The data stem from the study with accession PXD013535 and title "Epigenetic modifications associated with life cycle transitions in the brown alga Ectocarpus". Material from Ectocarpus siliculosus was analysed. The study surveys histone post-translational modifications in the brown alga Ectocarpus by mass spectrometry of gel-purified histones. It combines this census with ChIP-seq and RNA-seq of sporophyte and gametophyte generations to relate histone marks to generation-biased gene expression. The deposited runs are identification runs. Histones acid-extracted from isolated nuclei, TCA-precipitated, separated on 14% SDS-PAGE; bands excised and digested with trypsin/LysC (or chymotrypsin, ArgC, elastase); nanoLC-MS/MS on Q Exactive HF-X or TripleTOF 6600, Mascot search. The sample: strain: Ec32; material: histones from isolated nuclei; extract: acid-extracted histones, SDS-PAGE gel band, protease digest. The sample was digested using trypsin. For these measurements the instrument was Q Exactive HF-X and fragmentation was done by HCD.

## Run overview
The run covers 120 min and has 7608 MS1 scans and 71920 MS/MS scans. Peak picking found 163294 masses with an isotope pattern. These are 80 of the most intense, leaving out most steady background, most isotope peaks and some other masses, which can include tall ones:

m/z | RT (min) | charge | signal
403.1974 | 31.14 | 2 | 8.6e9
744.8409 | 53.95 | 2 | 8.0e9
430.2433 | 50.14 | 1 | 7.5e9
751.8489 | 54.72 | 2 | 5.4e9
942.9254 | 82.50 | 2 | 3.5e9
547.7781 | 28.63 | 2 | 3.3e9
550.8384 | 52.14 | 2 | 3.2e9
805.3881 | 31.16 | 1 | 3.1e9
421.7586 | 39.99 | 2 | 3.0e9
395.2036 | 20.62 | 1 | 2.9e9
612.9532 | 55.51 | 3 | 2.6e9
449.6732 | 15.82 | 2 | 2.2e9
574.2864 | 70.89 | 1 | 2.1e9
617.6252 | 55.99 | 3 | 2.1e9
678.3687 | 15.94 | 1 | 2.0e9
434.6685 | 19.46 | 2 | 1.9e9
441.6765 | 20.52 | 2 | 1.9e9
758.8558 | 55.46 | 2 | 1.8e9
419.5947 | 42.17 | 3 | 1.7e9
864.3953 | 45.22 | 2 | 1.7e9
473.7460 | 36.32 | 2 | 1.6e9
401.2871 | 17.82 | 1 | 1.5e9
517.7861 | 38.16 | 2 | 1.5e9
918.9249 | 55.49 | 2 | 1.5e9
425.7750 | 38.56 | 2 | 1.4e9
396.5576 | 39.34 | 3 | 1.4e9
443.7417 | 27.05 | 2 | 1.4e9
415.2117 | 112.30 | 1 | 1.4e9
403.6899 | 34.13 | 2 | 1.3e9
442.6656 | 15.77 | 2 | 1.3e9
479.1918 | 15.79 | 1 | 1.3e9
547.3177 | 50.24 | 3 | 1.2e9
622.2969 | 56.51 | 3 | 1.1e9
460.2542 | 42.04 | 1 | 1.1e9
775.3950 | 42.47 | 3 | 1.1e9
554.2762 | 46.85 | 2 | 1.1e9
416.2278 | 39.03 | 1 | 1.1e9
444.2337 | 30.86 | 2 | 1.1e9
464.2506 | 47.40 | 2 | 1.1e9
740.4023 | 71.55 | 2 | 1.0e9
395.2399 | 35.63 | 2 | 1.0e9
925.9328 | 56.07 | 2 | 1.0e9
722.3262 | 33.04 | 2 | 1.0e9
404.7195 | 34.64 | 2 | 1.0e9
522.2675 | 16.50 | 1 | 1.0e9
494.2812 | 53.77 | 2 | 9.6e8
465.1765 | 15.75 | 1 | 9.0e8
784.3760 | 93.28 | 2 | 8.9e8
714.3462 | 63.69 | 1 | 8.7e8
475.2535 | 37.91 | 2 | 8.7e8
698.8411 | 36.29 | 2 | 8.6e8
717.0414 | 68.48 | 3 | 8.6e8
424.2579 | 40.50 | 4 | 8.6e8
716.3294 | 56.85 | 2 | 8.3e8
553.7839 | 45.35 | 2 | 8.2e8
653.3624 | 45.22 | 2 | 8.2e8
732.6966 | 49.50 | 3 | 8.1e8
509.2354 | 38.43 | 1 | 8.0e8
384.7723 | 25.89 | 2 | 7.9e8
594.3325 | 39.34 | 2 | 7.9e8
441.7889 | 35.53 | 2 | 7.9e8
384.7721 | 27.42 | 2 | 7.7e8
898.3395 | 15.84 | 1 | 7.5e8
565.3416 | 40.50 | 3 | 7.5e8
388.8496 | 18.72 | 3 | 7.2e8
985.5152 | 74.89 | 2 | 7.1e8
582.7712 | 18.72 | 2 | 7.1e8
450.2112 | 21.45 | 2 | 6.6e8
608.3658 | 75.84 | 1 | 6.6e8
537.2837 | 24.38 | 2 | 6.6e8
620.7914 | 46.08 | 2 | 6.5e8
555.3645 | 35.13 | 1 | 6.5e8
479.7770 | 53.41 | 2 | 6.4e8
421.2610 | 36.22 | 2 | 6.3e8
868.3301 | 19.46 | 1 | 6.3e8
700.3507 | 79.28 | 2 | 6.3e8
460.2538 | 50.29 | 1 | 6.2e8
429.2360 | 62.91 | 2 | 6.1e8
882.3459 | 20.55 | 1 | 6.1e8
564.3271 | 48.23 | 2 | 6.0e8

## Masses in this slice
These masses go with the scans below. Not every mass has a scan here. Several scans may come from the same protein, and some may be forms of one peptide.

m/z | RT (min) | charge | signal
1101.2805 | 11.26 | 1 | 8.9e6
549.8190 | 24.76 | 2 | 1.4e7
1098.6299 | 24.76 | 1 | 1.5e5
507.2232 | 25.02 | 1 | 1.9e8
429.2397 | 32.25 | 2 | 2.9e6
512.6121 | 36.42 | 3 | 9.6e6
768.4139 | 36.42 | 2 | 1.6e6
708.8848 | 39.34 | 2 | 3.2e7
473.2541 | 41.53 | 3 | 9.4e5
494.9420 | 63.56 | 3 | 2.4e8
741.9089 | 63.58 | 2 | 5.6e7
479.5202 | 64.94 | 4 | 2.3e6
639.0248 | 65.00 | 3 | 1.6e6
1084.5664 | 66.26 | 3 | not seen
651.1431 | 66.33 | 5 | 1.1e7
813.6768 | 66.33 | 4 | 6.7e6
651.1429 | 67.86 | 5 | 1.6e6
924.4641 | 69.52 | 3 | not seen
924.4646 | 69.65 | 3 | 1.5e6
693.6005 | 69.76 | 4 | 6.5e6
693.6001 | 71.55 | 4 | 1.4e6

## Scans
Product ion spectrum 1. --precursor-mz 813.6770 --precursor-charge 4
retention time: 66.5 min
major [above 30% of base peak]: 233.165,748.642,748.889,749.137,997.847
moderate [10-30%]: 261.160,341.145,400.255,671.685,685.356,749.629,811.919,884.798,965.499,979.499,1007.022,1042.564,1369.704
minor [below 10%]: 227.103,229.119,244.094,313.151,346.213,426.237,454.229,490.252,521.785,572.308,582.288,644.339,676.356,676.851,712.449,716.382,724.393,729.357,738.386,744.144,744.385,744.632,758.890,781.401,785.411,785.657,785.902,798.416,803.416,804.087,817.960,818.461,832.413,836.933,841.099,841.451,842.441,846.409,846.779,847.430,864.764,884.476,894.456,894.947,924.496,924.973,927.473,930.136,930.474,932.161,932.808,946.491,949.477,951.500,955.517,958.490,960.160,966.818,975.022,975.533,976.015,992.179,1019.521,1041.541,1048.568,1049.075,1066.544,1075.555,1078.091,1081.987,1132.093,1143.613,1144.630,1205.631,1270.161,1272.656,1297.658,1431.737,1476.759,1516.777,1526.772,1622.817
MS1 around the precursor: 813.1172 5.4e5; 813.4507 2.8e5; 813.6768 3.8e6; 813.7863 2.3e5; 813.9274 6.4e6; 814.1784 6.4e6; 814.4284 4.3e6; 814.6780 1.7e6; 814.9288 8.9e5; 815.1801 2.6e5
Ions assigned: 400.255 is y4, 712.449 is y7, 1042.564 is y10, 521.785 is y10²⁺, 1143.613 is y11, 572.308 is y11²⁺, 1272.656 is y12, 1369.704 is y13, 685.356 is y13²⁺, 1516.777 is y14, 758.890 is y14²⁺, 836.933 is y16²⁺, 894.456 is y17²⁺, 958.490 is y18²⁺, 1007.022 is y19²⁺, 671.685 is y19³⁺, 1075.555 is y20²⁺, 1132.093 is y21²⁺, 1205.631 is y22²⁺, 804.087 is y22³⁺, 846.779 is y23³⁺, 884.476 is y24³⁺, 927.473 is y25³⁺, 946.491 is y26³⁺, 965.499 is y27³⁺, 997.847 is y28³⁺, 748.642 is y28⁴⁺, 261.160 is b2, 842.441 is b8, 676.356 is y13-H2O²⁺, 676.851 is y13-NH3²⁺, 1066.544 is y20-H2O²⁺, 724.393 is b13-NH3²⁺, 233.165 is a2, 244.094 is GGE internal, 341.145 is PGGE internal, 454.229 is PGGEI internal, 582.288 is PGGEIQ internal, 644.339 is PKDGVF internal, 748.889 is y28⁴⁺ isotope, 749.137 is y28⁴⁺ 2nd isotope
Sequence: IFPGGEIQFLHPKDGVFPETSNEGRVPVGK
Confidence: 0.99
Protein: Photosystem I reaction center subunit II (psaD, D1J785)

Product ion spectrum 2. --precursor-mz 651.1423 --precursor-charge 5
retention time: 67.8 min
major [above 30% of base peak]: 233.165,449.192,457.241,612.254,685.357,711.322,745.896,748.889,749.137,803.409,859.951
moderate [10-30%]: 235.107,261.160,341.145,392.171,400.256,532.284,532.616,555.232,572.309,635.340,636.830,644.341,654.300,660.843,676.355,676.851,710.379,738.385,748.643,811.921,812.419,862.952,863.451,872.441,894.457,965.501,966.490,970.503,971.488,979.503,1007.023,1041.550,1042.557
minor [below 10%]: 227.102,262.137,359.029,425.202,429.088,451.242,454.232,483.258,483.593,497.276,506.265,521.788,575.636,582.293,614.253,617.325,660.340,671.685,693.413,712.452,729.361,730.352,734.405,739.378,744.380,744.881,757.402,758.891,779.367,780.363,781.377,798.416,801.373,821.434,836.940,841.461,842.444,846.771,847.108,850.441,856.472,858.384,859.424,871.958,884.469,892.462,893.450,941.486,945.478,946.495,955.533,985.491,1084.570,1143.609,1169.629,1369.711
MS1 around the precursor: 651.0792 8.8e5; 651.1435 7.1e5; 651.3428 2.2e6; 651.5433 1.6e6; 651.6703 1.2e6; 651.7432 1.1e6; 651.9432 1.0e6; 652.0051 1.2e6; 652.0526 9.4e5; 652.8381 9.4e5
The same neutral mass as scan 1, at another charge. Shared peaks include that scan's y16²⁺, y17²⁺, y19²⁺, y19³⁺, y23³⁺, y24³⁺, y26³⁺ and y27³⁺.
Ions assigned: 400.256 is y4, 712.452 is y7, 955.533 is y9, 1042.557 is y10, 521.788 is y10²⁺, 1143.609 is y11, 572.309 is y11²⁺, 636.830 is y12²⁺, 1369.711 is y13, 685.357 is y13²⁺, 457.241 is y13³⁺, 758.891 is y14²⁺, 506.265 is y14³⁺, 836.940 is y16²⁺, 894.457 is y17²⁺, 1007.023 is y19²⁺, 671.685 is y19³⁺, 846.771 is y23³⁺, 884.469 is y24³⁺, 946.495 is y26³⁺, 965.501 is y27³⁺, 261.160 is b2, 842.444 is b8, 676.355 is y13-H2O²⁺, 676.851 is y13-NH3²⁺, 971.488 is b9-H2O, 1084.570 is b10-H2O, 660.340 is b12-NH3²⁺, 859.951 is b16-NH3²⁺, 233.165 is a2, 341.145 is PGGE internal, 454.232 is PGGEI internal, 497.276 is PKDGV internal, 582.293 is PGGEIQ internal, 644.341 is PKDGVF internal, 847.108 is y23³⁺ isotope
Sequence: IFPGGEIQFLHPKDGVFPETSNEGRVPVGK
Confidence: 0.99
Protein: Photosystem I reaction center subunit II (psaD, D1J785)

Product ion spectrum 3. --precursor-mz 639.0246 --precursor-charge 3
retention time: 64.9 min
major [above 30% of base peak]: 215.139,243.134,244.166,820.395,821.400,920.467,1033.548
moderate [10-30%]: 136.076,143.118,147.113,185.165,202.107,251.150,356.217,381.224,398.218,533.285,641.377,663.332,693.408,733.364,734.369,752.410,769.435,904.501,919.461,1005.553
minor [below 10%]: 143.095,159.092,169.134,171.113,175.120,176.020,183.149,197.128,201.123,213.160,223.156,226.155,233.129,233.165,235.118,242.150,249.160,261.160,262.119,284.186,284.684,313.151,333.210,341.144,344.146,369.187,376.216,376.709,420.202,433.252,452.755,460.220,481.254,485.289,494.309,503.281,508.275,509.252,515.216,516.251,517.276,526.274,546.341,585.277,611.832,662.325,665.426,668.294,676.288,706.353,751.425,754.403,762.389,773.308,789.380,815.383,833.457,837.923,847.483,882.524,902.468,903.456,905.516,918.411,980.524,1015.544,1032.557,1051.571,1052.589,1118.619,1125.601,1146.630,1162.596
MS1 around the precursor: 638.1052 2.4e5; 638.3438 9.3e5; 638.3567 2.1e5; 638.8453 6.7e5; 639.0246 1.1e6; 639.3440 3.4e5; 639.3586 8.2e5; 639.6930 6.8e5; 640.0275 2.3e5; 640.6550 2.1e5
Ions assigned: 147.113 is y1, 244.166 is y2, 381.224 is y3, 494.309 is y4, 641.377 is y5, 769.435 is y6, 882.524 is y7, 1125.601 is y10, 611.832 is y11²⁺, 433.252 is b3, 546.341 is b4, 693.408 is b5, 847.483 is b7, 904.501 is b8, 452.755 is b8²⁺, 1033.548 is b9, 517.276 is b9²⁺, 1146.630 is b10, 226.155 is y2-H2O, 752.410 is y6-NH3, 376.709 is y6-NH3²⁺, 1015.544 is b9-H2O, 508.275 is b9-H2O²⁺, 249.160 is a2, 1005.553 is a9, 341.144 is PGGE internal, 398.218 is FLH internal, 526.274 is QFLH internal, 136.076 is immonium Y
Sequence: IYRIFPGGEIQFLHPK
Confidence: 0.99
Protein: Photosystem I reaction center subunit II (psaD, D1J785)
Probably mixed in: LEIVSAELGGMR (2+), giving 175.120 is y1, 243.134 is b2, 356.217 is b3, 420.202 is y4, 533.285 is y5, 662.325 is y6, 733.364 is y7, 820.395 is y8, 919.461 is y9, 1032.557 is y10

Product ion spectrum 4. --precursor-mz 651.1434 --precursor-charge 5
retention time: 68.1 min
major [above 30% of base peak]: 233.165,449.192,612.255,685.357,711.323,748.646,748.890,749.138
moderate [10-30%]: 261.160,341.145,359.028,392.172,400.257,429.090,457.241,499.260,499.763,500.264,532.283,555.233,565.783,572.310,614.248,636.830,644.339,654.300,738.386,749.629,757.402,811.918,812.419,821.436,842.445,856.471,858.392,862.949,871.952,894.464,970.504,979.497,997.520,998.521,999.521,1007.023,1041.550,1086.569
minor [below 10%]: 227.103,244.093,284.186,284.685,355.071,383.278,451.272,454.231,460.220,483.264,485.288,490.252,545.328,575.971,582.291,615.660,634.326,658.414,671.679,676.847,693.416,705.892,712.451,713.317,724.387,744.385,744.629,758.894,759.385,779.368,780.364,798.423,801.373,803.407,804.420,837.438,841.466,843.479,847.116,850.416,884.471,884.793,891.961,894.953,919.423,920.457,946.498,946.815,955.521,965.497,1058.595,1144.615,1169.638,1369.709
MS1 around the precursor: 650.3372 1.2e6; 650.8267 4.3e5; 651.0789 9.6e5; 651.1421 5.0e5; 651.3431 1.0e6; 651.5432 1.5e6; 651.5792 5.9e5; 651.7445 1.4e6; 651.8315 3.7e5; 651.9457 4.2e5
Same neutral mass as scan 1, at another charge, but 2 min later. The peaks in common include that scan's y13, y13²⁺, y14²⁺, y19²⁺, y19³⁺, y24³⁺, y26³⁺ and y27³⁺.
Ions assigned: 400.257 is y4, 712.451 is y7, 955.521 is y9, 572.310 is y11²⁺, 636.830 is y12²⁺, 1369.709 is y13, 685.357 is y13²⁺, 457.241 is y13³⁺, 758.894 is y14²⁺, 1007.023 is y19²⁺, 671.679 is y19³⁺, 884.471 is y24³⁺, 946.498 is y26³⁺, 965.497 is y27³⁺, 261.160 is b2, 842.445 is b8, 676.847 is y13-NH3²⁺, 998.521 is y19-NH3²⁺, 724.387 is b13-NH3²⁺, 233.165 is a2, 244.093 is GGE internal, 341.145 is PGGE internal, 454.231 is PGGEI internal, 582.291 is PGGEIQ internal, 644.339 is PKDGVF internal
Sequence: IFPGGEIQFLHPKDGVFPETSNEGRVPVGK
Confidence: 0.99
Protein: Photosystem I reaction center subunit II (psaD, D1J785)

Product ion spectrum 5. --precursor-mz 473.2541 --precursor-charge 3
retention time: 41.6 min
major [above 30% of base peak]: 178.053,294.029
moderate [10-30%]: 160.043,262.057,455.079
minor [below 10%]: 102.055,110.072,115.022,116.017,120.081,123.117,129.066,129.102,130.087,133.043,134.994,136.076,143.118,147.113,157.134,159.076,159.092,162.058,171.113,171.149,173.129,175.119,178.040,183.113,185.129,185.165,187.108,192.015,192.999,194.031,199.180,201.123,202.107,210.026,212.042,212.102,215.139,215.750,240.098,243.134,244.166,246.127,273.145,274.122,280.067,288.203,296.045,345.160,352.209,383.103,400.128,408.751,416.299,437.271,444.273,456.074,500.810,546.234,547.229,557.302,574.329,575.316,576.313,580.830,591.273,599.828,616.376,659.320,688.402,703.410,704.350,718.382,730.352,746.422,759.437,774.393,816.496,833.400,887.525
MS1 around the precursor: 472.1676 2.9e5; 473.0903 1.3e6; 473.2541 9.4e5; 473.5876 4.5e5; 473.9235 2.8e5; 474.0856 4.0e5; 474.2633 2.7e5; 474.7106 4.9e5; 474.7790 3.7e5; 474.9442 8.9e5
Ions assigned: 147.113 is y1, 416.299 is y3, 703.410 is y6, 352.209 is y6²⁺, 816.496 is y7, 408.751 is y7²⁺, 887.525 is y8, 444.273 is y8²⁺, 500.810 is y9²⁺, 580.830 is y10²⁺, 129.102 is y1-H2O, 130.087 is y1-NH3, 240.098 is b2-H2O, 400.128 is b3-H2O, 102.055 is a1, 133.043 is immonium C(cam)
Sequence: EQC[Carbamidomethyl]LALGTQ[Deamidated]LRK
Confidence: 0.85
Protein: Photosystem I reaction center subunit II (psaD, D1J785)

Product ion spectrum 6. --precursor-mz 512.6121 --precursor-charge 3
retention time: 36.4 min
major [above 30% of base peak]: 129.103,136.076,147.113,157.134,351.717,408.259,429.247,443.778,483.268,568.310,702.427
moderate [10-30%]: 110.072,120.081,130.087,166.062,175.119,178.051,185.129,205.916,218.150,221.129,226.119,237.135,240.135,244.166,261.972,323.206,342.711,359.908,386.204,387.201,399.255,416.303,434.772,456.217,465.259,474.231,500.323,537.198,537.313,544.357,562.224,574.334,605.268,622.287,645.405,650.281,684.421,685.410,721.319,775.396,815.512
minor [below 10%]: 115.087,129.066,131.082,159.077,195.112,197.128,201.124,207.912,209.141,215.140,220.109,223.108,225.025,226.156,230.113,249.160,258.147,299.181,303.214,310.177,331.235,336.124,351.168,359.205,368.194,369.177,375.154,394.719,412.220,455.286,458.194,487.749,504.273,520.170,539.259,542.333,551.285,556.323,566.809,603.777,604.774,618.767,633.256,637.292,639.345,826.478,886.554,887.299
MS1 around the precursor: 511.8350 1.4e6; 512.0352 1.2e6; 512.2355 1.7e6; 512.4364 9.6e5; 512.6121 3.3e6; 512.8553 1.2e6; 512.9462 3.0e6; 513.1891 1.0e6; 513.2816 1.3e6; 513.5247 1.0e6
Ions assigned: 147.113 is y1, 303.214 is y2, 416.303 is y3, 544.357 is y4, 645.405 is y5, 323.206 is y5²⁺, 702.427 is y6, 351.717 is y6²⁺, 815.512 is y7, 408.259 is y7²⁺, 886.554 is y8, 443.778 is y8²⁺, 500.323 is y9²⁺, 258.147 is b2, 386.204 is b3, 537.198 is b4, 650.281 is b5, 721.319 is b6, 129.103 is y1-H2O, 130.087 is y1-NH3, 684.421 is y6-H2O, 342.711 is y6-H2O²⁺, 399.255 is y7-H2O²⁺, 434.772 is y8-H2O²⁺, 566.809 is y10-H2O²⁺, 240.135 is b2-H2O, 368.194 is b3-H2O, 369.177 is b3-NH3, 520.170 is b4-NH3, 633.256 is b5-NH3, 622.287 is a5, 131.082 is GT-CO internal, 157.134 is LA-CO internal, 159.077 is GT internal, 185.129 is LA internal, 230.113 is TQ internal, 336.124 is C[Trioxidation]LA internal
Sequence: KEQC[Trioxidation]LALGTQLRK
Confidence: 0.90
Protein: Photosystem I reaction center subunit II (psaD, D1J785)

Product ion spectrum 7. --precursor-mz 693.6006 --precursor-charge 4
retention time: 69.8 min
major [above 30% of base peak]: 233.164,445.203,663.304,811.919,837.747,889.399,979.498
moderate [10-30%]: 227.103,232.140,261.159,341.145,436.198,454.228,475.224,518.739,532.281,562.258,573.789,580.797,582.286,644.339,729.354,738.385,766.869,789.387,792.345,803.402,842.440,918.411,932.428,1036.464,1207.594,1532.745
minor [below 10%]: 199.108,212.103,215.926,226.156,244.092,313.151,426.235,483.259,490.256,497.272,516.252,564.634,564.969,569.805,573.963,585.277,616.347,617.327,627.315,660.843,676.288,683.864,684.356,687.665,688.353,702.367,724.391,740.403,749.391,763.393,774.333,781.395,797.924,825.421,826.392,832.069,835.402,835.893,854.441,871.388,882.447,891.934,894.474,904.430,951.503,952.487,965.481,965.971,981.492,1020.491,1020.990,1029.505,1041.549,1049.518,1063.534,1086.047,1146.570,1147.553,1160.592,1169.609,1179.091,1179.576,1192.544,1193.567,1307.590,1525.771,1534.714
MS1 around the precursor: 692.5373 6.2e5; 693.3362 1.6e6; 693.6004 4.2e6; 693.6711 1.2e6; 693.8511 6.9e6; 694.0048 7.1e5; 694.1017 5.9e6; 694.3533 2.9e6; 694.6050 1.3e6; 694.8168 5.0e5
Against scan 2, this peptide measures about 480.30 Da lighter. Recurring here: scan 2's b2 and b8. Shifted by that mass, divided by the ion's charge: that scan's y9 to 475.224 (y4 here), y10 to 562.258 (y5 here), y11 to 663.304 (y6 here), y13 to 889.399 (y8 here), y13²⁺ to 445.203 (y8²⁺ here).
Ions assigned: 232.140 is y2, 475.224 is y4, 562.258 is y5, 663.304 is y6, 792.345 is y7, 889.399 is y8, 445.203 is y8²⁺, 1036.464 is y9, 518.739 is y9²⁺, 1192.544 is y11, 1307.590 is y12, 1532.745 is y14, 766.869 is y14²⁺, 835.402 is y15²⁺, 891.934 is y16²⁺, 965.481 is y17²⁺, 1029.505 is y18²⁺, 1086.047 is y19²⁺, 1179.091 is y21²⁺, 1207.594 is y22²⁺, 837.747 is y23³⁺, 261.159 is b2, 842.440 is b8, 774.333 is y7-H2O, 871.388 is y8-H2O, 436.198 is y8-H2O²⁺, 826.392 is y15-H2O²⁺, 1020.491 is y18-H2O²⁺, 1020.990 is y18-NH3²⁺, 825.421 is b8-NH3, 724.391 is b13-NH3²⁺, 233.164 is a2, 199.108 is PE-CO internal, 212.103 is PGG internal, 226.156 is PK internal, 227.103 is PE internal, 244.092 is NE internal, 341.145 is PGGE internal, 454.228 is PGGEI internal, 497.272 is PKDGV internal, 582.286 is PGGEIQ internal, 644.339 is PKDGVF internal
Sequence: IFPGGEIQFLHPKDGVFPETSNEGR
Confidence: 0.99
Protein: Photosystem I reaction center subunit II (psaD, D1J785)

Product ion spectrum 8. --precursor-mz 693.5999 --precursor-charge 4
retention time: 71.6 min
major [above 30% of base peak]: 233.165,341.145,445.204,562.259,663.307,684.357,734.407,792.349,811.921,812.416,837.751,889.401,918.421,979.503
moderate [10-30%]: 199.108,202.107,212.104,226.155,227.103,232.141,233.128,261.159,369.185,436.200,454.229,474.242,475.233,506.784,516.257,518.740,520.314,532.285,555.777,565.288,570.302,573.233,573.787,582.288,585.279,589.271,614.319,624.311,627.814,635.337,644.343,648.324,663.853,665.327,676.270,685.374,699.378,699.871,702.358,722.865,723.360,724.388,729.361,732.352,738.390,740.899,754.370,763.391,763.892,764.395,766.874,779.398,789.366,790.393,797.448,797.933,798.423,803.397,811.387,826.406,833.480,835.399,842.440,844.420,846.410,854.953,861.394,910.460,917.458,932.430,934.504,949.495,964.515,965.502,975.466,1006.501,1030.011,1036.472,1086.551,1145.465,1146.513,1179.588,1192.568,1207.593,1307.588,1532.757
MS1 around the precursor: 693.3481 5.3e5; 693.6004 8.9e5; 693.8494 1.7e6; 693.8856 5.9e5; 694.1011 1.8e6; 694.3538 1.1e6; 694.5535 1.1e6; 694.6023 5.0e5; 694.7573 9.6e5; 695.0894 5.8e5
Same precursor as scan 7, but 2 min later. The peaks in common include that scan's y9, y9²⁺, y11, y12, y14²⁺, y15²⁺, y22²⁺ and y23³⁺.
Ions assigned: 232.141 is y2, 562.259 is y5, 663.307 is y6, 792.349 is y7, 889.401 is y8, 445.204 is y8²⁺, 1036.472 is y9, 518.740 is y9²⁺, 1192.568 is y11, 1307.588 is y12, 766.874 is y14²⁺, 835.399 is y15²⁺, 1207.593 is y22²⁺, 837.751 is y23³⁺, 665.327 is y24⁴⁺, 261.159 is b2, 842.440 is b8, 436.200 is y8-H2O²⁺, 724.388 is b13-NH3²⁺, 233.165 is a2, 212.104 is PGG internal, 341.145 is PGGE internal, 454.229 is PGGEI internal, 582.288 is PGGEIQ internal, 644.343 is PKDGVF internal
Sequence: IFPGGEIQFLHPKDGVFPETSNEGR
Confidence: 0.99
Protein: Photosystem I reaction center subunit II (psaD, D1J785)
Probably mixed in: RQPEHVFSFVVAELGTEGSIDGNQR (4+), giving 474.242 is y4, 589.271 is y5, 648.324 is b5, 702.358 is y6, 846.410 is y8

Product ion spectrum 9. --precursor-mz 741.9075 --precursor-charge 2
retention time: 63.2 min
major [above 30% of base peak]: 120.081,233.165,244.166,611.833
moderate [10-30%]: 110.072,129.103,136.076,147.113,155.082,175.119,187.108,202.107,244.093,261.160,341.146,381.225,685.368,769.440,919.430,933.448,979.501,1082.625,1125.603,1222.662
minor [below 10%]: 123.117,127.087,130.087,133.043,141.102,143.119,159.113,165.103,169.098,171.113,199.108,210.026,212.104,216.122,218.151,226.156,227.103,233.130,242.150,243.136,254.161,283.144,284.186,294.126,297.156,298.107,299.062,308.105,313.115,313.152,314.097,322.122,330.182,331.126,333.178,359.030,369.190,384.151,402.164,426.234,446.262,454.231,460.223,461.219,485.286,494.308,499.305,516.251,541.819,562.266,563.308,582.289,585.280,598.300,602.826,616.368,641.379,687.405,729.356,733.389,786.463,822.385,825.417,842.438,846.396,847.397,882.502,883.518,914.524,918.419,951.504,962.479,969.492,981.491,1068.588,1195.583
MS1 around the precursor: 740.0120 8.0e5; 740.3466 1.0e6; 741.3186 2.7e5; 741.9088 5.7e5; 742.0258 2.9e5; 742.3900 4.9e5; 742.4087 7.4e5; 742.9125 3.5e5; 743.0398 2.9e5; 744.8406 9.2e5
Relative to scan 3, this peptide measures about 432.25 Da lighter. Shared peaks include that scan's y1, y2, y3, y4, y5, y6, y10 and y11²⁺. Shifted by that mass: that scan's b5 to 261.160 (b2 here).
Ions assigned: 147.113 is y1, 244.166 is y2, 381.225 is y3, 494.308 is y4, 641.379 is y5, 769.440 is y6, 1068.588 is y9, 1125.603 is y10, 563.308 is y10²⁺, 1222.662 is y11, 611.833 is y11²⁺, 685.368 is y12²⁺, 261.160 is b2, 842.438 is b8, 129.103 is y1-H2O, 130.087 is y1-NH3, 226.156 is y2-H2O, 602.826 is y11-H2O²⁺, 825.417 is b8-NH3, 233.165 is a2, 733.389 is precursor-NH3²⁺, 127.087 is PG-CO internal, 155.082 is PG internal, 212.104 is PGG internal, 242.150 is IQ internal, 243.136 is EI internal, 244.093 is GGE internal, 341.146 is PGGE internal, 454.231 is PGGEI internal, 582.289 is PGGEIQ internal, 110.072 is immonium H, 120.081 is immonium F
Sequence: IFPGGEIQFLHPK
Confidence: 0.99
Protein: Photosystem I reaction center subunit II (psaD, D1J785)

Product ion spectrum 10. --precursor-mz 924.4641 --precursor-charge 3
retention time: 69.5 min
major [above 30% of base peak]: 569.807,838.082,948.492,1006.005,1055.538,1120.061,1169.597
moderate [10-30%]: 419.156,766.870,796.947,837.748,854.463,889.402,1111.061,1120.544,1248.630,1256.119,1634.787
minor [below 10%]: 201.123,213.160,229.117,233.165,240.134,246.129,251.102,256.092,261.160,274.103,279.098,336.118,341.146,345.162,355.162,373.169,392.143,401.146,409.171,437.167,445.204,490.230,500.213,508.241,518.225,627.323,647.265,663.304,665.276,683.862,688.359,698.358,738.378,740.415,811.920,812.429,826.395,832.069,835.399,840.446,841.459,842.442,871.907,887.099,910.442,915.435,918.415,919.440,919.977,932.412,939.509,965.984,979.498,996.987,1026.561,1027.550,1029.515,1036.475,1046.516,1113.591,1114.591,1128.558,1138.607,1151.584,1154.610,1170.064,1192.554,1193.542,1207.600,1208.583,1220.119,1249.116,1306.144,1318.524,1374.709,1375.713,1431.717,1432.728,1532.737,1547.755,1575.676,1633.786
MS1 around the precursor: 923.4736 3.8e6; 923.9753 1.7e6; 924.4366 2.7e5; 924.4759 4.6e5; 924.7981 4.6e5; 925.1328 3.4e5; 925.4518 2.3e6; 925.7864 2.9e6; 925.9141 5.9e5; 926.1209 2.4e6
Same neutral mass as scan 8, in a different charge state, but 2 min earlier. Recurring here: scan 8's y8, y8²⁺, y9, y11, y14²⁺, y15²⁺, y22²⁺ and y23³⁺.
Ions assigned: 663.304 is y6, 889.402 is y8, 445.204 is y8²⁺, 1036.475 is y9, 1192.554 is y11, 1532.737 is y14, 766.870 is y14²⁺, 835.399 is y15²⁺, 1029.515 is y18²⁺, 1207.600 is y22²⁺, 1256.119 is y23²⁺, 837.748 is y23³⁺, 261.160 is b2, 842.442 is b8, 826.395 is y15-H2O²⁺, 1170.064 is y21-H2O²⁺, 1046.516 is b19-NH3²⁺, 233.165 is a2, 838.082 is y23³⁺ isotope
Sequence: IFPGGEIQFLHPKDGVFPETSNEGR
Confidence: 0.90
Protein: Photosystem I reaction center subunit II (psaD, D1J785)
Probably mixed in: YDGTVEVDGMDLILDGQRVPTSHTR (3+), giving 279.098 is b2, 336.118 is b3, 437.167 is b4, 665.276 is b6, 698.358 is y6, 1138.607 is y10

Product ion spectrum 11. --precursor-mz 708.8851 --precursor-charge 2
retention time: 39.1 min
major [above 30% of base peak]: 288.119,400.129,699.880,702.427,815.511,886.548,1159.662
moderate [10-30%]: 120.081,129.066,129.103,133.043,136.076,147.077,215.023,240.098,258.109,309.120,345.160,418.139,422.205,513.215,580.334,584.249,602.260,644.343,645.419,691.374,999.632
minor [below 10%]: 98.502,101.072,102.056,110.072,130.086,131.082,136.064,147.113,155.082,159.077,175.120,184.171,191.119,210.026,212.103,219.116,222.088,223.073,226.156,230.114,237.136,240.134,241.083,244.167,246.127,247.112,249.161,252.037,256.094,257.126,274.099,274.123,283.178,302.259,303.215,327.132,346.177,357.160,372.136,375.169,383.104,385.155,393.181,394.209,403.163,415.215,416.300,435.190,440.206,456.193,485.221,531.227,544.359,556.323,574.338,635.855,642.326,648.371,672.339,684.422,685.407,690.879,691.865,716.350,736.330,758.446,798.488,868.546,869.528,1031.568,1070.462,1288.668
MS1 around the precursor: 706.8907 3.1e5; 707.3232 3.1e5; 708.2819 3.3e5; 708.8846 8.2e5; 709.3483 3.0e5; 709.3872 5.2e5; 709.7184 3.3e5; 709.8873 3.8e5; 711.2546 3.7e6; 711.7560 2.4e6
Relative to scan 5, this peptide measures about 0.98 Da lighter. The peaks in common include scan 5's y1 and y3. Shifted by that mass, divided by the ion's charge: that scan's y6 to 702.427, y7 to 815.511, y8 to 886.548, y10²⁺ to 580.334.
Ions assigned: 147.113 is y1, 303.215 is y2, 416.300 is y3, 544.359 is y4, 702.427 is y6, 815.511 is y7, 886.548 is y8, 999.632 is y9, 1159.662 is y10, 580.334 is y10²⁺, 258.109 is b2, 418.139 is b3, 531.227 is b4, 602.260 is b5, 129.103 is y1-H2O, 130.086 is y1-NH3, 684.422 is y6-H2O, 685.407 is y6-NH3, 798.488 is y7-NH3, 868.546 is y8-H2O, 869.528 is y8-NH3, 635.855 is y11-NH3²⁺, 240.098 is b2-H2O, 241.083 is b2-NH3, 400.129 is b3-H2O, 513.215 is b4-H2O, 584.249 is b5-H2O, 102.056 is a1, 230.114 is a2, 699.880 is precursor-H2O²⁺, 131.082 is GT-CO internal, 159.077 is GT internal, 246.127 is C[Carbamidomethyl]L-CO internal, 274.123 is C[Carbamidomethyl]L internal, 345.160 is C[Carbamidomethyl]LA internal, 101.072 is immonium Q, 133.043 is immonium C(cam)
Sequence: EQC[Carbamidomethyl]LALGTQLRK
Confidence: 0.99
Protein: Photosystem I reaction center subunit II (psaD, D1J785)

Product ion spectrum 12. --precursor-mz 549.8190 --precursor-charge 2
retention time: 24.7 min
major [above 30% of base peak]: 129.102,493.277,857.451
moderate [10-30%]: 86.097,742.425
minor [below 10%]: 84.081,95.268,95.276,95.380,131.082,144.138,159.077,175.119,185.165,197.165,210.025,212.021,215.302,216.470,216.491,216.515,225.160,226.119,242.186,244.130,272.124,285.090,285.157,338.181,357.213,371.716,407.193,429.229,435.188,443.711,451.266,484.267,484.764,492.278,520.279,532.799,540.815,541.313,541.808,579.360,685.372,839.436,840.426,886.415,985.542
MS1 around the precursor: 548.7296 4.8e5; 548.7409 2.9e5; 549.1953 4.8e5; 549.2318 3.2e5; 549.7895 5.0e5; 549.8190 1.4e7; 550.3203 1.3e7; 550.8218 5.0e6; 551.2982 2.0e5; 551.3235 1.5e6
Ions assigned: 175.119 is y1, 338.181 is y2, 451.266 is y3, 579.360 is y4, 742.425 is y5, 371.716 is y5²⁺, 857.451 is y6, 429.229 is y6²⁺, 985.542 is y7, 493.277 is y7²⁺, 242.186 is b2, 357.213 is b3, 520.279 is b4, 839.436 is y6-H2O, 840.426 is y6-NH3, 484.267 is y7-H2O²⁺, 484.764 is y7-NH3²⁺, 225.160 is b2-NH3, 492.278 is a4, 540.815 is precursor-H2O²⁺, 244.130 is KD internal, 407.193 is KDY internal, 84.081 is immonium K-NH3, 86.097 is immonium L/I
Sequence: IKDYKIYR
Confidence: 0.99
Protein: Photosystem I reaction center subunit II (psaD, D1J785)

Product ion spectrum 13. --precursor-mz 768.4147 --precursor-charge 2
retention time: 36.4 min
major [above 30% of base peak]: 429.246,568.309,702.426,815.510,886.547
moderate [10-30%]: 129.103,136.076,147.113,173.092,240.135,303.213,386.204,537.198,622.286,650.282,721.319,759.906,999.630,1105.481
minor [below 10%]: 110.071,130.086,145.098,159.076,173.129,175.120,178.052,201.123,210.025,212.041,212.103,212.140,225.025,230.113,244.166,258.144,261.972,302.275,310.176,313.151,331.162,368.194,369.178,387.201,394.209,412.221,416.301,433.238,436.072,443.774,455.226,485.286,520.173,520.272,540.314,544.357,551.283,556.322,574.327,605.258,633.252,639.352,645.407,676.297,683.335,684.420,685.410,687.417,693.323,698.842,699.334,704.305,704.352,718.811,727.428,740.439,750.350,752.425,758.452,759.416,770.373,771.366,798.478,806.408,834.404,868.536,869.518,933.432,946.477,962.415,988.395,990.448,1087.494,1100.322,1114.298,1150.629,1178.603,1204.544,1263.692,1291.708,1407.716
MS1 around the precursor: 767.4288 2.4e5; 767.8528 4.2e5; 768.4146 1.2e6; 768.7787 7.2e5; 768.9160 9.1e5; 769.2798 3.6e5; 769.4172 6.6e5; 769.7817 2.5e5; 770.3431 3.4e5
The same neutral mass as scan 6, in a different charge state and at about the same time. Recurring here: that scan's y2, y3, y4, y5, y6, y7, y8 and y8²⁺.
Ions assigned: 147.113 is y1, 303.213 is y2, 416.301 is y3, 544.357 is y4, 645.407 is y5, 702.426 is y6, 815.510 is y7, 886.547 is y8, 443.774 is y8²⁺, 999.630 is y9, 1150.629 is y10, 1407.716 is y12, 258.144 is b2, 386.204 is b3, 537.198 is b4, 650.282 is b5, 721.319 is b6, 834.404 is b7, 129.103 is y1-H2O, 130.086 is y1-NH3, 684.420 is y6-H2O, 798.478 is y7-NH3, 868.536 is y8-H2O, 869.518 is y8-NH3, 240.135 is b2-H2O, 368.194 is b3-H2O, 369.178 is b3-NH3, 520.173 is b4-NH3, 633.252 is b5-NH3, 622.286 is a5, 693.323 is a6, 806.408 is a7, 759.416 is precursor-H2O²⁺, 759.906 is precursor-NH3²⁺, 159.076 is GT internal, 212.103 is TQ-H2O internal, 230.113 is TQ internal
Sequence: KEQC[Trioxidation]LALGTQLRK
Confidence: 0.90
Protein: Photosystem I reaction center subunit II (psaD, D1J785)

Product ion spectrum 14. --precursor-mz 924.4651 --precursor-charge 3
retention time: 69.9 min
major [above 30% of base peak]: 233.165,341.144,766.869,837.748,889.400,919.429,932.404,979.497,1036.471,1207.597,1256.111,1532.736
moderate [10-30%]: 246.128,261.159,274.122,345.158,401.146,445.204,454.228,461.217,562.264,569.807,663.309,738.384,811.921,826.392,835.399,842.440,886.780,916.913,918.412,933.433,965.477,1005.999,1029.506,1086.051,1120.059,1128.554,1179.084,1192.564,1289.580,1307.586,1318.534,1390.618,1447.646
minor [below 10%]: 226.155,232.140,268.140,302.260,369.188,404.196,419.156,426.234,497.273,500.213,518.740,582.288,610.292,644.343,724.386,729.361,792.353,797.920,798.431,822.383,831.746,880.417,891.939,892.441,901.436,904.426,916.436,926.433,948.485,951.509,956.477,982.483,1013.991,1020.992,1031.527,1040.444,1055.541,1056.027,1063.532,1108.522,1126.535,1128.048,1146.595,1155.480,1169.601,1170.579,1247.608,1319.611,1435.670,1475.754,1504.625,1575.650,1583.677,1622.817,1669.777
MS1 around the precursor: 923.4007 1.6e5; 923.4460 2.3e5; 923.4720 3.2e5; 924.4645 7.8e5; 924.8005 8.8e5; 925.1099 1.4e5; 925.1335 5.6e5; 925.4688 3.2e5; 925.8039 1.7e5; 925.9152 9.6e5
The same neutral mass as scan 7, at another charge and at about the same time. Recurring here: that scan's y15²⁺, y16²⁺, y17²⁺, y18²⁺, y19²⁺, y21²⁺, y22²⁺ and y23³⁺.
Ions assigned: 232.140 is y2, 562.264 is y5, 663.309 is y6, 792.353 is y7, 889.400 is y8, 445.204 is y8²⁺, 1036.471 is y9, 518.740 is y9²⁺, 1192.564 is y11, 1307.586 is y12, 1435.670 is y13, 1532.736 is y14, 766.869 is y14²⁺, 1669.777 is y15, 835.399 is y15²⁺, 891.939 is y16²⁺, 965.477 is y17²⁺, 1029.506 is y18²⁺, 1086.051 is y19²⁺, 1179.084 is y21²⁺, 1207.597 is y22²⁺, 1256.111 is y23²⁺, 837.748 is y23³⁺, 261.159 is b2, 842.440 is b8, 1289.580 is y12-H2O, 826.392 is y15-H2O²⁺, 956.477 is y17-H2O²⁺, 1020.992 is y18-NH3²⁺, 1170.579 is y21-NH3²⁺, 1247.608 is y23-NH3²⁺, 724.386 is b13-NH3²⁺, 233.165 is a2, 226.155 is PK internal, 341.144 is PGGE internal, 454.228 is PGGEI internal, 497.273 is PKDGV internal, 582.288 is PGGEIQ internal, 644.343 is PKDGVF internal, 892.441 is y16²⁺ isotope
Sequence: IFPGGEIQFLHPKDGVFPETSNEGR
Confidence: 0.99
Protein: Photosystem I reaction center subunit II (psaD, D1J785)

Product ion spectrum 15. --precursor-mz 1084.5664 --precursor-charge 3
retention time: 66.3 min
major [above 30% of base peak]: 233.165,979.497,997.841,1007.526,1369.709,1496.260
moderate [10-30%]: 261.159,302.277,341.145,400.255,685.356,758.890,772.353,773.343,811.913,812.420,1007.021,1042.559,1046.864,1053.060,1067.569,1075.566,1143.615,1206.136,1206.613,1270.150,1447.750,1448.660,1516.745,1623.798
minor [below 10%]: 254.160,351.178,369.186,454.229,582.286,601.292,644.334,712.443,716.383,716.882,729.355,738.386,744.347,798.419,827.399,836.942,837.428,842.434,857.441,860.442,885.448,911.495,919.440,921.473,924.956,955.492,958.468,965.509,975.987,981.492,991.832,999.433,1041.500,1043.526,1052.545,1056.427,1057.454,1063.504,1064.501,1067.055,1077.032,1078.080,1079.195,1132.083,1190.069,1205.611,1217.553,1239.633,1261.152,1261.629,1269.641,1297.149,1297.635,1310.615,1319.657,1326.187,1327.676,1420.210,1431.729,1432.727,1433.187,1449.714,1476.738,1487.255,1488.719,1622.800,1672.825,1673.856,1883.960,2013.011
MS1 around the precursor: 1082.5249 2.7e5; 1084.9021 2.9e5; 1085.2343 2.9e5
Same neutral mass as scan 1, at another charge and at about the same time. Shared peaks include scan 1's y14, y14²⁺, y16²⁺, y19²⁺, y20²⁺, y21²⁺, y22²⁺ and y28³⁺.
Ions assigned: 400.255 is y4, 712.443 is y7, 1042.559 is y10, 1143.615 is y11, 1369.709 is y13, 685.356 is y13²⁺, 1516.745 is y14, 758.890 is y14²⁺, 836.942 is y16²⁺, 2013.011 is y19, 1007.021 is y19²⁺, 1075.566 is y20²⁺, 1132.083 is y21²⁺, 1205.611 is y22²⁺, 1269.641 is y23²⁺, 1326.187 is y24²⁺, 1447.750 is y27²⁺, 1496.260 is y28²⁺, 997.841 is y28³⁺, 1046.864 is y29³⁺, 261.159 is b2, 601.292 is b6, 842.434 is b8, 1239.633 is b11, 885.448 is y17-H2O²⁺, 1067.055 is y20-NH3²⁺, 1261.152 is y23-NH3²⁺, 1487.255 is y28-H2O²⁺, 1319.657 is b12-NH3, 1261.629 is b23-H2O²⁺, 233.165 is a2, 341.145 is PGGE internal, 454.229 is PGGEI internal, 582.286 is PGGEIQ internal, 644.334 is PKDGVF internal, 1007.526 is y19²⁺ isotope, 1270.150 is y23²⁺ isotope
Sequence: IFPGGEIQFLHPKDGVFPETSNEGRVPVGK
Confidence: 0.99
Protein: Photosystem I reaction center subunit II (psaD, D1J785)

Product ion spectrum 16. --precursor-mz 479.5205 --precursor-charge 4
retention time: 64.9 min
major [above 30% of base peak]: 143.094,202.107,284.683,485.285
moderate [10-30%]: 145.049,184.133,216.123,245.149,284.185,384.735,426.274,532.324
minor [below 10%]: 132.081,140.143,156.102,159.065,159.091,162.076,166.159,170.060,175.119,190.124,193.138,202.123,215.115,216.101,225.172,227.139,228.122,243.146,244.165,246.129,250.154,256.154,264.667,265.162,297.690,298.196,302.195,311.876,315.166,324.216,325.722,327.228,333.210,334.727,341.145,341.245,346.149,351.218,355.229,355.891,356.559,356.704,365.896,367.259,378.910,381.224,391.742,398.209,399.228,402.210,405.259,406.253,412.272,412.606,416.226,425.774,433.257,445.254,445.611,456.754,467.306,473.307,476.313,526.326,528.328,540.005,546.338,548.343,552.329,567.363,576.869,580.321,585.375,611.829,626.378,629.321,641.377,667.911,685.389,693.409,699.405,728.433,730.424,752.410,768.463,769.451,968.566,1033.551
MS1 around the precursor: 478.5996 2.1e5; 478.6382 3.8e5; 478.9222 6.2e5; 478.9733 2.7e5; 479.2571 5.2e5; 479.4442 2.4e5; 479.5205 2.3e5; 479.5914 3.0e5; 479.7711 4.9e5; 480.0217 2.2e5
The same neutral mass as scan 3, in a different charge state and at about the same time. Shared peaks include scan 3's b3, b4, b5, b9, y2, y3, y5 and y11²⁺.
Ions assigned: 244.165 is y2, 381.224 is y3, 641.377 is y5, 611.829 is y11²⁺, 433.257 is b3, 546.338 is b4, 693.409 is b5, 1033.551 is b9, 227.139 is y2-NH3, 752.410 is y6-NH3, 416.226 is b3-NH3, 528.328 is b4-H2O, 264.667 is b4-H2O²⁺, 265.162 is b4-NH3²⁺, 405.259 is a3
Sequence: IYRIFPGGEIQFLHPK
Confidence: 0.90
Protein: Photosystem I reaction center subunit II (psaD, D1J785)

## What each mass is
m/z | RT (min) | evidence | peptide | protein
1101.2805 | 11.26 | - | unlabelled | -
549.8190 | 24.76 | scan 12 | IKDYKIYR | psaD
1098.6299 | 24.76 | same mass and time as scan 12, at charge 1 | IKDYKIYR | psaD
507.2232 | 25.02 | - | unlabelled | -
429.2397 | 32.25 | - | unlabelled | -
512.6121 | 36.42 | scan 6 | KEQC[Trioxidation]LALGTQLRK | psaD
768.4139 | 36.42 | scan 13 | KEQC[Trioxidation]LALGTQLRK | psaD
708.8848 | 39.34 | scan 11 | EQC[Carbamidomethyl]LALGTQLRK | psaD
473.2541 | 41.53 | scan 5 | EQC[Carbamidomethyl]LALGTQ[Deamidated]LRK | psaD
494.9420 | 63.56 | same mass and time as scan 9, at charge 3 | IFPGGEIQFLHPK | psaD
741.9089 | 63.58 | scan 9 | IFPGGEIQFLHPK | psaD
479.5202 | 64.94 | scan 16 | IYRIFPGGEIQFLHPK | psaD
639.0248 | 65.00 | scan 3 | IYRIFPGGEIQFLHPK | psaD
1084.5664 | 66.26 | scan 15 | IFPGGEIQFLHPKDGVFPETSNEGRVPVGK | psaD
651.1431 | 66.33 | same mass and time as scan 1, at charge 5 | IFPGGEIQFLHPKDGVFPETSNEGRVPVGK | psaD
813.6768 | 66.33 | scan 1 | IFPGGEIQFLHPKDGVFPETSNEGRVPVGK | psaD
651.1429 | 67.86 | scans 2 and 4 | IFPGGEIQFLHPKDGVFPETSNEGRVPVGK | psaD
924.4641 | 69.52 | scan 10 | IFPGGEIQFLHPKDGVFPETSNEGR | psaD
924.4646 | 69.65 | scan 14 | IFPGGEIQFLHPKDGVFPETSNEGR | psaD
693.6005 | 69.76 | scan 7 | IFPGGEIQFLHPKDGVFPETSNEGR | psaD
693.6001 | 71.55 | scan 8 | IFPGGEIQFLHPKDGVFPETSNEGR | psaD

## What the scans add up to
- Scans 1, 2, 3, 4, 5, 6, 7, 8, 9, 10, 11, 12, 13, 14, 15 and 16: 7 peptides of Photosystem I reaction center subunit II (psaD, D1J785). These scans cover residues 63-75 and 78-115 of its 132 residues.